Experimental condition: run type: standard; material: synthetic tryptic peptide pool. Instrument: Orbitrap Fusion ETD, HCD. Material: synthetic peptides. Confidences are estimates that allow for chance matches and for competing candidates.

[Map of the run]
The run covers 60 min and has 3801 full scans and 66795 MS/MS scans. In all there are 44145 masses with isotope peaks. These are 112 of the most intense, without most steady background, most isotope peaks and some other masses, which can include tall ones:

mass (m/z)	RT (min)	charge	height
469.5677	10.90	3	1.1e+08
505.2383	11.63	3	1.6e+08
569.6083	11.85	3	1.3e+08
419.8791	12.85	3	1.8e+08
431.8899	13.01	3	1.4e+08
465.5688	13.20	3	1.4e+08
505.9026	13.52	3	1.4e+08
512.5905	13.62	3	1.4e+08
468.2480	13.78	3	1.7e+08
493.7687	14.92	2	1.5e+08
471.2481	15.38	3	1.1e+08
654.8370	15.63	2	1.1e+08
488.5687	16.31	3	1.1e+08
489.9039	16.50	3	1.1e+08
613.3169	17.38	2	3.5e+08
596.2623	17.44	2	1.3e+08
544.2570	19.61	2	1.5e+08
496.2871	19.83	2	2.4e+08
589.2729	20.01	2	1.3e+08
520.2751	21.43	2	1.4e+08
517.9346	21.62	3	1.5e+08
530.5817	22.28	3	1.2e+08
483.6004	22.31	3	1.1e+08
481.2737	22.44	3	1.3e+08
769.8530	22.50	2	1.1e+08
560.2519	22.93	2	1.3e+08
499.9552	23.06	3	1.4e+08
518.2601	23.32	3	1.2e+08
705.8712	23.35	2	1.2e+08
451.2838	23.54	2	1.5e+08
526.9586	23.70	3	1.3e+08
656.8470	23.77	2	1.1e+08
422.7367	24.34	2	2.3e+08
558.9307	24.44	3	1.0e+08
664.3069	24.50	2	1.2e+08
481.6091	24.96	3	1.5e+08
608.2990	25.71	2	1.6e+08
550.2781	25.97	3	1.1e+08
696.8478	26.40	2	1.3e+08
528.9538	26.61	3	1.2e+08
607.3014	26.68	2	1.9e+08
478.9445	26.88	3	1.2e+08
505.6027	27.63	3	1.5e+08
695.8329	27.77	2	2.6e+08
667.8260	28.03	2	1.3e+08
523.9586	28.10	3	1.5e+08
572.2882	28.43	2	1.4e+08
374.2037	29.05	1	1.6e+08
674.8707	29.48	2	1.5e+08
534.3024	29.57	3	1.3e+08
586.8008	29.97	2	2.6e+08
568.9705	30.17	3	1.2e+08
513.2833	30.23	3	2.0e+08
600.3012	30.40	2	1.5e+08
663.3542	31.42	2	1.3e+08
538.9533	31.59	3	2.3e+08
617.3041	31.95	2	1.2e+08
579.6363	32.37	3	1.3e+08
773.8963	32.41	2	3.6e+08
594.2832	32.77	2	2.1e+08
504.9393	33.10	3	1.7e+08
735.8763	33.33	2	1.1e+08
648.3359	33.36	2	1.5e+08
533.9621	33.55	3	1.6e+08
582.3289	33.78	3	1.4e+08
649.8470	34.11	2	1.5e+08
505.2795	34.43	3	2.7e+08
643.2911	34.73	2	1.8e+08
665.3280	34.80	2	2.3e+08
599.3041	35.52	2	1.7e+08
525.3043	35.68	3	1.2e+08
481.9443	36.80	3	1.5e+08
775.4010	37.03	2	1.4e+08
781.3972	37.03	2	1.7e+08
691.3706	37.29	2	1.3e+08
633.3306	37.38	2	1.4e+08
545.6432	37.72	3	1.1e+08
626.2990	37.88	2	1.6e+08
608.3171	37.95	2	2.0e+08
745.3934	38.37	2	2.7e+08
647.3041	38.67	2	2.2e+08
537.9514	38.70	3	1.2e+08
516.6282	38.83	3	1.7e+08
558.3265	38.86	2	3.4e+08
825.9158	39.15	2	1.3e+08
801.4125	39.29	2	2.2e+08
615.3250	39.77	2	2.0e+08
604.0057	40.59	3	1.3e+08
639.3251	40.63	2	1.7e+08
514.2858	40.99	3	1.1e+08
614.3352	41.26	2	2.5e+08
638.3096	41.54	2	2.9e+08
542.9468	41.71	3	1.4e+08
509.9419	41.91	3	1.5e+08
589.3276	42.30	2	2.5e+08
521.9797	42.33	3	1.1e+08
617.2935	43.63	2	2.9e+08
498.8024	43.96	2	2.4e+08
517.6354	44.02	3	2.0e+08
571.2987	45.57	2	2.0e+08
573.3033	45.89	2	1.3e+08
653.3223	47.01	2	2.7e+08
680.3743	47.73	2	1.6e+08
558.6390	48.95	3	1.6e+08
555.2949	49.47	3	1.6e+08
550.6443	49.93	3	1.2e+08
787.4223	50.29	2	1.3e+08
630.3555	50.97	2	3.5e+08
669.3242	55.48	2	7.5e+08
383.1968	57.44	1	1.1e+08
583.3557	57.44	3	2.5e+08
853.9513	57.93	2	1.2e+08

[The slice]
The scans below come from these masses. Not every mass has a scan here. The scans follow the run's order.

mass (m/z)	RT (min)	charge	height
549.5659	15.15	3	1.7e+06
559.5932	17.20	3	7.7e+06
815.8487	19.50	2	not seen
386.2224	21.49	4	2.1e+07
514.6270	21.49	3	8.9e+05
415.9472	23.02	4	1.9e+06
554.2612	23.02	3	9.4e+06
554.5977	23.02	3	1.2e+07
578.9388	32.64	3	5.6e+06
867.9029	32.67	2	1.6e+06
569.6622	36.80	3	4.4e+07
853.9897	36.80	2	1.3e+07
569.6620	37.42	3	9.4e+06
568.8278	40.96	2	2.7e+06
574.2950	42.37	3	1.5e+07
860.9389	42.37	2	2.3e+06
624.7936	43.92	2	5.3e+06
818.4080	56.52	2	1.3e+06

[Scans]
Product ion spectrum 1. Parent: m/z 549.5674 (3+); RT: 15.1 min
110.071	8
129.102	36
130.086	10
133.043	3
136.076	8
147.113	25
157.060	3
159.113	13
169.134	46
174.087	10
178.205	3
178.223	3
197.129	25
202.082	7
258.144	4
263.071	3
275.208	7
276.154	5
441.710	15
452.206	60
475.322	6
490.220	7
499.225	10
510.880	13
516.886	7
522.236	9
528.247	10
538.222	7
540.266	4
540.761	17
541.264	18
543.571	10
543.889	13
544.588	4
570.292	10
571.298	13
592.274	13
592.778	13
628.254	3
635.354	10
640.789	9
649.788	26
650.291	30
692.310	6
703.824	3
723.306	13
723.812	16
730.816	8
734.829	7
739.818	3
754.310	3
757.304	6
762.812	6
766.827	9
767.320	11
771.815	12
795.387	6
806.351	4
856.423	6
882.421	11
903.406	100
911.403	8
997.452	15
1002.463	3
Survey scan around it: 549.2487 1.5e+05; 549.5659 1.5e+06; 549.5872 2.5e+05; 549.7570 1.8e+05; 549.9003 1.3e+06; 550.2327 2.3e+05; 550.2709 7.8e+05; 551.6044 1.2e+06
Possible peptides:
- NSM(ox)DSVDSC(cam)C(cam)SLKK, near certain
Fragment assignments: y1-H2O (129.102), y1-NH3 (130.086), C(cam) immonium (133.043), y1 (147.113), a2 (174.087), b2 (202.082), y2 (275.208), y7(2+) (441.710), y4 (475.322), y8-H2O(2+) (490.220), y8(2+) (499.225), precursor-NH3(3+) (543.889), y10(2+) (592.274), y10(2+) M+1 (592.778), y5 (635.354), y11-H2O(2+) (640.789), y11(2+) (649.788), y11(2+) M+1 (650.291), y12(2+) (723.306), y12(2+) M+1 (723.812), y13-CH4SO(2+) (734.829), y13(2+) (766.827), y13(2+) M+1 (767.320), y6 (795.387), y7 (882.421), y8 (997.452)

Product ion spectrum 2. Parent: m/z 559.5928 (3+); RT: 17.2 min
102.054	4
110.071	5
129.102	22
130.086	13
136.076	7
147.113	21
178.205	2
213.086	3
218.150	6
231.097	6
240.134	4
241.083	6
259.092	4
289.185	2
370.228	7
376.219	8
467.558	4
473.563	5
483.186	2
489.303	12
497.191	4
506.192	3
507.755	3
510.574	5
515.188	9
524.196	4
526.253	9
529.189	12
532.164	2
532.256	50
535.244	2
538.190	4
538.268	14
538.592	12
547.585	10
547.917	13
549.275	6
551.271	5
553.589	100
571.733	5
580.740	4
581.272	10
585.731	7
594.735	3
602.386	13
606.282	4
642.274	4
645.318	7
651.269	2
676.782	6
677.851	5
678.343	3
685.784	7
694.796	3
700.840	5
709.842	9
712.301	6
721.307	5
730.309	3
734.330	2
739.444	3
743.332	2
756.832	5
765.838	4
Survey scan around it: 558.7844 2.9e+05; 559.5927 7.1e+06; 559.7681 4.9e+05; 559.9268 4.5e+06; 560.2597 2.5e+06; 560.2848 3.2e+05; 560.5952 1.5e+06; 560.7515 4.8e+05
Possible peptides:
- EEEKM(ox)C(cam)DHLISAAK, near certain
Fragment assignments: a1 (102.054), H immonium (110.071), y1-H2O (129.102), y1-NH3 (130.086), y1 (147.113), y2 (218.150), a2 (231.097), b2-H2O (241.083), b2 (259.092), y3 (289.185), y7(2+) (370.228), y4 (376.219), y12(3+) (473.563), y5 (489.303), y9(2+) (507.755), b8-H2O(2+) (529.189), b8(2+) (538.190), y10-CH4SO(2+) (549.275), precursor-H2O(3+) (553.589), y10(2+) (581.272), b9-H2O(2+) (585.731), b9(2+) (594.735), y6 (602.386), b10-H2O(2+) (642.274), y11(2+) (645.318), b10(2+) (651.269), y12-CH4SO(2+) (677.851), y12-CH4SO(2+) M+1 (678.343), b11-H2O(2+) (685.784), b11(2+) (694.796), y12-H2O(2+) (700.840), y12(2+) (709.842), b12-H2O(2+) (721.307), b12(2+) (730.309), y7 (739.444), b13-H2O(2+) (756.832), b13(2+) (765.838)

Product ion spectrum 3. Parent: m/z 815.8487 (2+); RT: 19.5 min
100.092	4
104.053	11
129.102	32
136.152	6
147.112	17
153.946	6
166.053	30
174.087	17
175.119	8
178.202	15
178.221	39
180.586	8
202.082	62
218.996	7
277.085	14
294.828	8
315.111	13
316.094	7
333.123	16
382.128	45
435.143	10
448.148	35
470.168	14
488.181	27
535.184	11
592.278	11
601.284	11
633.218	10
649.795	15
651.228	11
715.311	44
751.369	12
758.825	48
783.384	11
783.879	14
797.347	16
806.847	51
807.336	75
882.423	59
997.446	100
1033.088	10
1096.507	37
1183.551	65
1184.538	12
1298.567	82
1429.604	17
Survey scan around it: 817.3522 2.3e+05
Against scan 1, this peptide measures about 16.00 Da lighter. Recurring here: that scan's b2, y1, y7, y8, y10(2+) and y11(2+). Moved by the same mass, divided by the ion's charge: that scan's y12(2+) to 715.311, y13(2+) to 758.825.
Possible peptides:
- NSMDSVDSC(cam)C(cam)SLKK, near certain
Fragment assignments: M immonium (104.053), y1-H2O (129.102), y1 (147.112), a2 (174.087), b2 (202.082), b3-H2O (315.111), b3-NH3 (316.094), b3 (333.123), b4 (448.148), b5 (535.184), y10(2+) (592.278), y11(2+) (649.795), y12(2+) (715.311), y13(2+) (758.825), precursor-H2O(2+) (806.847), precursor-NH3(2+) (807.336), y7 (882.423), y8 (997.446), y9 (1096.507), y10 (1183.551), y10 M+1 (1184.538), y11 (1298.567), y12 (1429.604)

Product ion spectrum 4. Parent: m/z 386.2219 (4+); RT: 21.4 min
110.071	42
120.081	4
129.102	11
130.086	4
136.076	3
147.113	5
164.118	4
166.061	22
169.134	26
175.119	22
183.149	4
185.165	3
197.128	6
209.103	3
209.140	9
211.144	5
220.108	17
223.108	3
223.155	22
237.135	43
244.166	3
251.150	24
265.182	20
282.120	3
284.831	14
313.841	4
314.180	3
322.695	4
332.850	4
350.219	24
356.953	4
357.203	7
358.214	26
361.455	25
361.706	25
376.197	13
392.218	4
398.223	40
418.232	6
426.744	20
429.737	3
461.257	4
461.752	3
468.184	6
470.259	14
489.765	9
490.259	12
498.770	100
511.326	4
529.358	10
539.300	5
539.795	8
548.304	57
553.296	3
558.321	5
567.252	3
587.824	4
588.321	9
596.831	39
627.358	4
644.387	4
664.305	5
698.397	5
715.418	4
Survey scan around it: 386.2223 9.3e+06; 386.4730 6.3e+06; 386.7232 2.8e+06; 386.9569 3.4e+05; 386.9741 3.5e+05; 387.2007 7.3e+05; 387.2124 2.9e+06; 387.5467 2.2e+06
Possible peptides:
- VHLPVGSHADVVRR, near certain
Fragment assignments: H immonium (110.071), PV-CO internal (169.134), y1 (175.119), LP-CO internal (183.149), PV internal (197.128), HA internal (209.103), a2 (209.140), LP internal (211.144), HL-CO internal (223.155), b2 (237.135), HL internal (251.150), y4(2+) (265.182), GSH internal (282.120), y7(3+) (284.831), y8(3+) (313.841), y5-NH3(2+) (314.180), y5(2+) (322.695), y9(3+) (332.850), b3 (350.219), y6(2+) (358.214), y13(4+) (361.455), y13(4+) M+1 (361.706), y11(3+) (398.223), y7-NH3(2+) (418.232), y7(2+) (426.744), y8-H2O(2+) (461.257), y8-H2O(2+) M+1 (461.752), y8(2+) (470.259), y9-H2O(2+) (489.765), y9-NH3(2+) (490.259), y9(2+) (498.770), y4 (529.358), y10-H2O(2+) (539.300), y10-NH3(2+) (539.795), y10(2+) (548.304), y11-H2O(2+) (587.824), y11-NH3(2+) (588.321), y11(2+) (596.831), y5-NH3 (627.358), y5 (644.387), y6-NH3 (698.397), y6 (715.418)

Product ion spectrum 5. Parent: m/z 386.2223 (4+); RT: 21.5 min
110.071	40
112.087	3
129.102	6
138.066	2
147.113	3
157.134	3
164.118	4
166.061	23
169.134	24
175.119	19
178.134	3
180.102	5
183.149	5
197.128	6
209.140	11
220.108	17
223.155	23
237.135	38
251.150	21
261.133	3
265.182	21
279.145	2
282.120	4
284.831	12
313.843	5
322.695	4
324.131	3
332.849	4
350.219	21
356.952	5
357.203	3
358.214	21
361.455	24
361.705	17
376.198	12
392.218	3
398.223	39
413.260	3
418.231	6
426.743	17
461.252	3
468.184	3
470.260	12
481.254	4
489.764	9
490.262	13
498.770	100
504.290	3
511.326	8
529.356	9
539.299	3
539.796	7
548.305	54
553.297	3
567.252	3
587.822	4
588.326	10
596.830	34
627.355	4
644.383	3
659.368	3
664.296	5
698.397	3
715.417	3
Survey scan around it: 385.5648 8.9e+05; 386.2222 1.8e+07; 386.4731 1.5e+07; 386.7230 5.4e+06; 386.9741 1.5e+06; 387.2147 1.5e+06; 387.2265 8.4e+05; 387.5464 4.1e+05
The same precursor as scan 4 and at about the same time. Recurring here: scan 4's y8(2+), y8(3+), y9(2+), y9(3+), y10(2+), y11(2+), y11(3+) and y13(4+).
Possible peptides:
- VHLPVGSHADVVRR, near certain
Fragment assignments: H immonium (110.071), R-NH3 immonium (112.087), PV-CO internal (169.134), y1 (175.119), PV internal (197.128), a2 (209.140), HL-CO internal (223.155), b2 (237.135), HL internal (251.150), y4(2+) (265.182), GSH internal (282.120), y7(3+) (284.831), y8(3+) (313.843), y5(2+) (322.695), HAD internal (324.131), y9(3+) (332.849), b3 (350.219), y6(2+) (358.214), y13(4+) (361.455), y13(4+) M+1 (361.705), y11(3+) (398.223), y3-NH3 (413.260), y7-NH3(2+) (418.231), y7(2+) (426.743), y8-H2O(2+) (461.252), y8(2+) (470.260), y9-H2O(2+) (489.764), y9-NH3(2+) (490.262), y9(2+) (498.770), y4 (529.356), y10-H2O(2+) (539.299), y10-NH3(2+) (539.796), y10(2+) (548.305), y11-H2O(2+) (587.822), y11(2+) (596.830), y5-NH3 (627.355), y5 (644.383), y6-NH3 (698.397), y6 (715.417)

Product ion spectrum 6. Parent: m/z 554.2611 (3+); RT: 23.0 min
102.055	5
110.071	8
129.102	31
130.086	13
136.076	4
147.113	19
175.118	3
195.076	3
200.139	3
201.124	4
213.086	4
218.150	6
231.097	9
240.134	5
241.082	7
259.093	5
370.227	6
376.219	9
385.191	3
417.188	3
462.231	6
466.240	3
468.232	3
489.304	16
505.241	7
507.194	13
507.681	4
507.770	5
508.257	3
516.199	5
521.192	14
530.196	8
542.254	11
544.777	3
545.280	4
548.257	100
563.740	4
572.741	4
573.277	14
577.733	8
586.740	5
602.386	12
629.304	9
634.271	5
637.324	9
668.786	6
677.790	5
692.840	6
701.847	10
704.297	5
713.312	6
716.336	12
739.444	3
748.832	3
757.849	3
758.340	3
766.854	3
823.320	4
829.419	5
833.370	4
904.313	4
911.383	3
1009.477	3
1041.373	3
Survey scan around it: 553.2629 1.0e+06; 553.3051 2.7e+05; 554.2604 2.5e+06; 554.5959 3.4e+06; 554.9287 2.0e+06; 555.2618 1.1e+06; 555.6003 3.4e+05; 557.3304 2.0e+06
Compared with scan 2, the neutral mass is about 16.00 Da lighter. Shared peaks include scan 2's b2, y1, y2, y4, y5, y6, y7 and y7(2+). Moved by the same mass, divided by the ion's charge: scan 2's b8(2+) to 530.196, b9(2+) to 586.740, y10(2+) to 573.277, y11(2+) to 637.324, y12(2+) to 701.847.
Possible peptides:
- EEEKMC(cam)DHLISAAK, near certain
Fragment assignments: a1 (102.055), H immonium (110.071), y1-H2O (129.102), y1-NH3 (130.086), y1 (147.113), y2-H2O (200.139), y2-NH3 (201.124), y2 (218.150), a2 (231.097), b2-H2O (241.082), b2 (259.093), y7(2+) (370.227), y4 (376.219), y12(3+) (468.232), y5 (489.304), b8-H2O(2+) (521.192), b8(2+) (530.196), precursor-H2O(3+) (548.257), y10(2+) (573.277), b9-H2O(2+) (577.733), b9(2+) (586.740), y6 (602.386), b10-H2O(2+) (634.271), y11(2+) (637.324), b11-H2O(2+) (677.790), y12-H2O(2+) (692.840), y12(2+) (701.847), b12-H2O(2+) (713.312), y7 (739.444), b13-H2O(2+) (748.832), b7-H2O (904.313), b8-H2O (1041.373)

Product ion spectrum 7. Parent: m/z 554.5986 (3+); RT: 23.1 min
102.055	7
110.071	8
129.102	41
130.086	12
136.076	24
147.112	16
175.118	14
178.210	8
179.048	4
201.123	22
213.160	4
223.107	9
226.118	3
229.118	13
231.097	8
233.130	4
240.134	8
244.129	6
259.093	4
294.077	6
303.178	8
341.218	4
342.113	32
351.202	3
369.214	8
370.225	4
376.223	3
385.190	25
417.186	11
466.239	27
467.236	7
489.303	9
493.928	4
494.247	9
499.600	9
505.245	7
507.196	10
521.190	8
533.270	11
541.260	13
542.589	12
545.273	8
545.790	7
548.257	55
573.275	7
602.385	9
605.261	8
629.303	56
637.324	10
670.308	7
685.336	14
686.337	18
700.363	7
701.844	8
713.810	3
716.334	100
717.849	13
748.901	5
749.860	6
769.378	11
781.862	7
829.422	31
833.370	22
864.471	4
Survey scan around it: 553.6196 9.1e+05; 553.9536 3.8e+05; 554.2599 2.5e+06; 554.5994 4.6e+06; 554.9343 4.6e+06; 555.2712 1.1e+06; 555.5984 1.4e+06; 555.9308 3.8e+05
Possible peptides:
- EEEKMC(cam)DHLISAAK picked at isotope +1, very likely
Fragment assignments: a1 (102.055), H immonium (110.071), y1-H2O (129.102), y1-NH3 (130.086), y1 (147.112), y2-NH3 (201.123), a2 (231.097), b2 (259.093), y7(2+) (370.225), y4 (376.223), y5 (489.303), b8-H2O(2+) (521.190), precursor-H2O(3+) (548.257), y10(2+) (573.275), y6 (602.385), y11(2+) (637.324), y12(2+) (701.844), b12-NH3(2+) (713.810)

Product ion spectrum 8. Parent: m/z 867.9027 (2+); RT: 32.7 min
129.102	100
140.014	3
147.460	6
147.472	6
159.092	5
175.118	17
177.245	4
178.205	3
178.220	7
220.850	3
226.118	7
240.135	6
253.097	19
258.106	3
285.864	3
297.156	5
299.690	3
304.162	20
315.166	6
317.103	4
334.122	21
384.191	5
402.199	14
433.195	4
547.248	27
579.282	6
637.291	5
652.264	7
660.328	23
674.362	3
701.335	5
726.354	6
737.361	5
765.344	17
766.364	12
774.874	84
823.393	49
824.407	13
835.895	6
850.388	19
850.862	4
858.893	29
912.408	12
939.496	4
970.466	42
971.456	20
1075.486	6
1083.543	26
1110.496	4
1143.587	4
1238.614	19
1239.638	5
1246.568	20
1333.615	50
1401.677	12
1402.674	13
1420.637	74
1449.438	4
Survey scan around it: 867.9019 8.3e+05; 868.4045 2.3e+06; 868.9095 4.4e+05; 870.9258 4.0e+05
Possible peptides:
- GEKSSM(diox)LFYINEER, very likely
Fragment assignments: y1 (175.118), b3-H2O (297.156), y2 (304.162), b3 (315.166), b4-H2O (384.191), b4 (402.199), y3 (433.195), y4 (547.248), b6 (652.264), y5 (660.328), b7 (765.344), y12-NH3(2+) (766.364), y12(2+) (774.874), y6 (823.393), y6 M+1 (824.407), precursor-H2O(2+) (858.893), b8 (912.408), y7 (970.466), y7 M+1 (971.456), b9 (1075.486), y8 (1083.543), y9 (1246.568), y10 (1333.615), y11 (1420.637)

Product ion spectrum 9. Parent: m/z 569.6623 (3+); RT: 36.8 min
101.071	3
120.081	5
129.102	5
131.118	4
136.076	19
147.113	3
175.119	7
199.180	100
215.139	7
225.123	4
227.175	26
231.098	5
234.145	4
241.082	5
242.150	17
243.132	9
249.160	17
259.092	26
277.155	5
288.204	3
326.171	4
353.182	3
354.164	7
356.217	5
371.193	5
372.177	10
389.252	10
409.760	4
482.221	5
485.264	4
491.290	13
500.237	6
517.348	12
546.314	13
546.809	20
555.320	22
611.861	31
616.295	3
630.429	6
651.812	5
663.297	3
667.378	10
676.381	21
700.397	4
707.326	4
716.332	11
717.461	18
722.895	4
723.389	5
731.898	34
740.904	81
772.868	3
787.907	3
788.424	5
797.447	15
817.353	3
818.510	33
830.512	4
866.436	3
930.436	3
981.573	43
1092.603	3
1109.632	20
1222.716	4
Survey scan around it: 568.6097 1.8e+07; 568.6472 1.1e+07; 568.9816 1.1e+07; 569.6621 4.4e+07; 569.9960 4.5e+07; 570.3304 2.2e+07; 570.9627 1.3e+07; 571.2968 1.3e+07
Possible peptides:
- LIEEIQYTSIKTIR, near certain
Fragment assignments: Q immonium (101.071), Y immonium (136.076), y1 (175.119), a2 (199.180), TI internal (215.139), IE-H2O internal (225.123), b2 (227.175), EE-CO internal (231.098), EE-H2O internal (241.082), IQ internal (242.150), IE internal (243.132), EE internal (259.092), y2 (288.204), EIQ-H2O internal (353.182), IEE-H2O internal (354.164), b3 (356.217), EIQ internal (371.193), IEE internal (372.177), y3 (389.252), y7(2+) (409.760), b4 (485.264), y8(2+) (491.290), EEIQ internal (500.237), y4 (517.348), y9-H2O(2+) (546.314), y9-NH3(2+) (546.809), y9(2+) (555.320), y10(2+) (611.861), y5 (630.429), y11-H2O(2+) (667.378), y11(2+) (676.381), y6 (717.461), y12-H2O(2+) (731.898), y12(2+) (740.904), y13(2+) (797.447), y7 (818.510), y8 (981.573), y9-NH3 (1092.603), y9 (1109.632), y10 (1222.716)

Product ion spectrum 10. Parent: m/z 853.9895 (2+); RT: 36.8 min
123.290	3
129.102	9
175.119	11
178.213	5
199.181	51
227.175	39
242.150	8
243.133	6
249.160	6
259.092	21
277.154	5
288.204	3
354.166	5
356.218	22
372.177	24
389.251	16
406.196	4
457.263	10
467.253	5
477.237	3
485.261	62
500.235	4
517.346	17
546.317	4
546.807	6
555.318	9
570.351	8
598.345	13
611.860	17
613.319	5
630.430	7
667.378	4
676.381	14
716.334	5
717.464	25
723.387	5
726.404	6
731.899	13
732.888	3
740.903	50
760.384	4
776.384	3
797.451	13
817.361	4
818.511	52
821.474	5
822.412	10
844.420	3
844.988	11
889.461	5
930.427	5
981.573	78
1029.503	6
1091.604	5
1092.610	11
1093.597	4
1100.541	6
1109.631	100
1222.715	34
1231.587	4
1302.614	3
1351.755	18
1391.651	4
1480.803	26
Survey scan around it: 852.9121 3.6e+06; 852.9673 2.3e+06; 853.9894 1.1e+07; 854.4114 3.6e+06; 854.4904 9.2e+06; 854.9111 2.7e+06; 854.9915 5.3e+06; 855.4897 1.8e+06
Same neutral mass as scan 9, in a different charge state and at about the same time. Shared peaks include scan 9's y8, y9, y9(2+), y10, y10(2+), y11(2+), y12(2+) and y13(2+).
Possible peptides:
- LIEEIQYTSIKTIR, near certain
Fragment assignments: y1 (175.119), a2 (199.181), b2 (227.175), IQ internal (242.150), IE internal (243.133), EE internal (259.092), y2 (288.204), IEE-H2O internal (354.166), b3 (356.218), IEE internal (372.177), y3 (389.251), a4 (457.263), b4-H2O (467.253), b4 (485.261), EEIQ internal (500.235), y4 (517.346), y9-H2O(2+) (546.317), y9-NH3(2+) (546.807), y9(2+) (555.318), a5 (570.351), b5 (598.345), y10(2+) (611.860), y5 (630.430), y11-H2O(2+) (667.378), y11(2+) (676.381), y6 (717.464), b6 (726.404), y12-H2O(2+) (731.899), y12(2+) (740.903), y13(2+) (797.451), y7 (818.511), precursor-H2O(2+) (844.988), b7 (889.461), y8 (981.573), y9-NH3 (1092.610), y9-NH3 M+1 (1093.597), y9 (1109.631), y10 (1222.715), y11 (1351.755), y12 (1480.803)
Likely also present: YLEAMAVIEHM(ox)QEK, 2+, precursor 854.41. Ions: b2 (277.154), b3 (406.196), b4 (477.237), y6 (817.361), y7 (930.427), y8 (1029.503), y9 (1100.541), y10 (1231.587), y11 (1302.614)

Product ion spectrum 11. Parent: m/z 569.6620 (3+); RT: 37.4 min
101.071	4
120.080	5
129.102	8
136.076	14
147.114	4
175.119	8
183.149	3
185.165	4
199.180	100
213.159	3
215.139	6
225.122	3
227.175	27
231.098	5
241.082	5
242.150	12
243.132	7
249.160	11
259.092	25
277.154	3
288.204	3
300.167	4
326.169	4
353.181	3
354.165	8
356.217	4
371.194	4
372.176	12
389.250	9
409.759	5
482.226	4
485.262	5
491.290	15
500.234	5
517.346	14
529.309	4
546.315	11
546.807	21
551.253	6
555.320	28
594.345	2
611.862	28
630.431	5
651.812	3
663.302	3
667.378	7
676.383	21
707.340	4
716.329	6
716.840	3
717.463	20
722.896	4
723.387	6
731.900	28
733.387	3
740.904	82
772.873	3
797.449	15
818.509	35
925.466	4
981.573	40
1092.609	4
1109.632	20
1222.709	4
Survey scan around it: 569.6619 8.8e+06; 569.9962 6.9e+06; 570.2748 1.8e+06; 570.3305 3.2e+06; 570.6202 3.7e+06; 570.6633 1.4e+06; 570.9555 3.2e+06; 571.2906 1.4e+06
The same neutral mass as scan 10, at another charge. The peaks in common include scan 10's y8, y9, y9(2+), y10, y10(2+), y11(2+), y12(2+) and y13(2+).
Possible peptides:
- LIEEIQYTSIKTIR, near certain
Fragment assignments: Q immonium (101.071), Y immonium (136.076), y1 (175.119), a2 (199.180), TI internal (215.139), IE-H2O internal (225.122), b2 (227.175), EE-CO internal (231.098), EE-H2O internal (241.082), IQ internal (242.150), IE internal (243.132), EE internal (259.092), y2 (288.204), EIQ-H2O internal (353.181), IEE-H2O internal (354.165), b3 (356.217), EIQ internal (371.194), IEE internal (372.176), y3 (389.250), y7(2+) (409.759), b4 (485.262), y8(2+) (491.290), EEIQ internal (500.234), y4 (517.346), y9-H2O(2+) (546.315), y9-NH3(2+) (546.807), y9(2+) (555.320), y10(2+) (611.862), y5 (630.431), y11-H2O(2+) (667.378), y11(2+) (676.383), y6 (717.463), y12-H2O(2+) (731.900), y12(2+) (740.904), y13(2+) (797.449), y7 (818.509), y8 (981.573), y9-NH3 (1092.609), y9 (1109.632), y10 (1222.709)

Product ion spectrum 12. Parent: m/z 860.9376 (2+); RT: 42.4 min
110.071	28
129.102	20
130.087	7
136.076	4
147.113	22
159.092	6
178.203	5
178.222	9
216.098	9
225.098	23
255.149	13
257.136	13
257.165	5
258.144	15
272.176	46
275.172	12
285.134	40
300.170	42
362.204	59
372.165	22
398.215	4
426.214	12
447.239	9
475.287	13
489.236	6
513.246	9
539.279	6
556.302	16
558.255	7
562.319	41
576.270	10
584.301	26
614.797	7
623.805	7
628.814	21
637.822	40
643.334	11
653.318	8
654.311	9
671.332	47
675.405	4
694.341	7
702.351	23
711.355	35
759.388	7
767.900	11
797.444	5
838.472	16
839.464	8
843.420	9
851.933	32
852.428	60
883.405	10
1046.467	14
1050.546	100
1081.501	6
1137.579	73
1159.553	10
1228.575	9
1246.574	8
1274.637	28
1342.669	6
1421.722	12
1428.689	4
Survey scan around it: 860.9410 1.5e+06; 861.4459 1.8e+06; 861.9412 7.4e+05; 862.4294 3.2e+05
Possible peptides:
- WLFHSPDYISISQK, near certain
Fragment assignments: H immonium (110.071), y1-H2O (129.102), y1-NH3 (130.087), Y immonium (136.076), y1 (147.113), W immonium (159.092), SQ internal (216.098), HS internal (225.098), FH-CO internal (257.136), y2-H2O (257.165), y2-NH3 (258.144), a2 (272.176), y2 (275.172), FH internal (285.134), b2 (300.170), y3 (362.204), FHS internal (372.165), LFH internal (398.215), b3 (447.239), y4 (475.287), PDYI internal (489.236), a4 (556.302), y5 (562.319), PDYIS internal (576.270), b4 (584.301), b10-H2O(2+) (614.797), b10(2+) (623.805), y11-H2O(2+) (628.814), y11(2+) (637.822), a5 (643.334), b5-H2O (653.318), b5 (671.332), y6 (675.405), y12-H2O(2+) (702.351), y12(2+) (711.355), y13-NH3(2+) (759.388), y13(2+) (767.900), y7 (838.472), y7 M+1 (839.464), precursor-H2O(2+) (851.933), precursor-NH3(2+) (852.428), b7 (883.405), b8 (1046.467), y9 (1050.546), y10 (1137.579), b9 (1159.553), b10-H2O (1228.575), b10 (1246.574), y11 (1274.637), y12 (1421.722), b12-H2O (1428.689)

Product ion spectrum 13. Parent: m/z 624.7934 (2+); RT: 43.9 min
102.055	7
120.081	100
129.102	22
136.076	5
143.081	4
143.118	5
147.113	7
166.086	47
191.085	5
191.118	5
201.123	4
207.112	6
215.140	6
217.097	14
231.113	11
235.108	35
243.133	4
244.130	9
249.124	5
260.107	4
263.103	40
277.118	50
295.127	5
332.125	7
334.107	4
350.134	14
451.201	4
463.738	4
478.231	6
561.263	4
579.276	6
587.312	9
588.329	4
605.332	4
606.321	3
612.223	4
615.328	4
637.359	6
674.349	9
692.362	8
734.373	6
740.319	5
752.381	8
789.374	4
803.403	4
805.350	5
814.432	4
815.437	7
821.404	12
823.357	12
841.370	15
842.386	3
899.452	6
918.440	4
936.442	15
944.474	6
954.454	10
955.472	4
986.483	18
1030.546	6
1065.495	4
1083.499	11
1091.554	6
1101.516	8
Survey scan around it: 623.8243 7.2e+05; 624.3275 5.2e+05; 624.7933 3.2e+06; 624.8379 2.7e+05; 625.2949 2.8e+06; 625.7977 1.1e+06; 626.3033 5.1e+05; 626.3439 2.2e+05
Possible peptides:
- FDSFDKTIEF, near certain
Fragment assignments: E immonium (102.055), F immonium (120.081), y1 (166.086), TI internal (215.140), a2 (235.108), IE internal (243.133), DK internal (244.130), b2 (263.103), y2-H2O (277.118), y2 (295.127), b3-H2O (332.125), b3 (350.134), SFDK internal (478.231), b5 (612.223), y5 (637.359), y6-H2O (734.373), b6 (740.319), y6 (752.381), b7-H2O (823.357), b7 (841.370), b7 M+1 (842.386), y7 (899.452), b8-H2O (936.442), b8 (954.454), b8 M+1 (955.472), y8 (986.483), b9-H2O (1065.495), b9 (1083.499), y9 (1101.516)

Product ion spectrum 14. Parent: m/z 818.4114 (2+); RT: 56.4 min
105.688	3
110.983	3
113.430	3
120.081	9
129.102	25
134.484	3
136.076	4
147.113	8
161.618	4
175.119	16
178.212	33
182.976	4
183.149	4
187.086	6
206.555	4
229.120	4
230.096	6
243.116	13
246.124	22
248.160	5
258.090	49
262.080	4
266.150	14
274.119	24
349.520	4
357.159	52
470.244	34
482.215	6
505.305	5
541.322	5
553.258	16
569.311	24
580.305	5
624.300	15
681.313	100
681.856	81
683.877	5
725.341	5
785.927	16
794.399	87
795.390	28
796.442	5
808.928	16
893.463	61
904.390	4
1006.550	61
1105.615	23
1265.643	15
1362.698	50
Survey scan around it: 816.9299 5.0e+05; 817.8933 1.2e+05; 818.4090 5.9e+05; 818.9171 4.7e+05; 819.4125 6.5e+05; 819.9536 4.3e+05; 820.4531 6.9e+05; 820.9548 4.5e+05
Possible peptides:
- SWPC(cam)VLVLGAAFC(cam)R, near certain
Fragment assignments: F immonium (120.081), y1 (175.119), PC(cam)-CO internal (230.096), a2 (246.124), PC(cam) internal (258.090), b2 (274.119), PC(cam)V internal (357.159), PC(cam)VL internal (470.244), y3 (482.215), y4 (553.258), PC(cam)VLV internal (569.311), y5 (624.300), y6 (681.313), y12(2+) (681.856), b6-H2O (725.341), y7 (794.399), y7 M+1 (795.390), y8 (893.463), y9 (1006.550), y10 (1105.615), y11 (1265.643), y12 (1362.698)

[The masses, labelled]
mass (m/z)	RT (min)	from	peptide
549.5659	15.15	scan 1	NSM(ox)DSVDSC(cam)C(cam)SLKK
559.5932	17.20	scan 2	EEEKM(ox)C(cam)DHLISAAK
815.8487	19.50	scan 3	NSMDSVDSC(cam)C(cam)SLKK
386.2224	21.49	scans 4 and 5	VHLPVGSHADVVRR
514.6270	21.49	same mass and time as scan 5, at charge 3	VHLPVGSHADVVRR
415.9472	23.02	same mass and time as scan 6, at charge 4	EEEKMC(cam)DHLISAAK
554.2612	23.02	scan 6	EEEKMC(cam)DHLISAAK
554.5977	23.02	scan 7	EEEKMC(cam)DHLISAAK picked at isotope +1
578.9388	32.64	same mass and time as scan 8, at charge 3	GEKSSM(diox)LFYINEER
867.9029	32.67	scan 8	GEKSSM(diox)LFYINEER
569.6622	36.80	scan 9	LIEEIQYTSIKTIR
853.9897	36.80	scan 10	LIEEIQYTSIKTIR
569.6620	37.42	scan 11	LIEEIQYTSIKTIR
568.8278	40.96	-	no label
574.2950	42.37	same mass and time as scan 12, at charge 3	WLFHSPDYISISQK
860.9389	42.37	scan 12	WLFHSPDYISISQK
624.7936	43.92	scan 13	FDSFDKTIEF
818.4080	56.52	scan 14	SWPC(cam)VLVLGAAFC(cam)R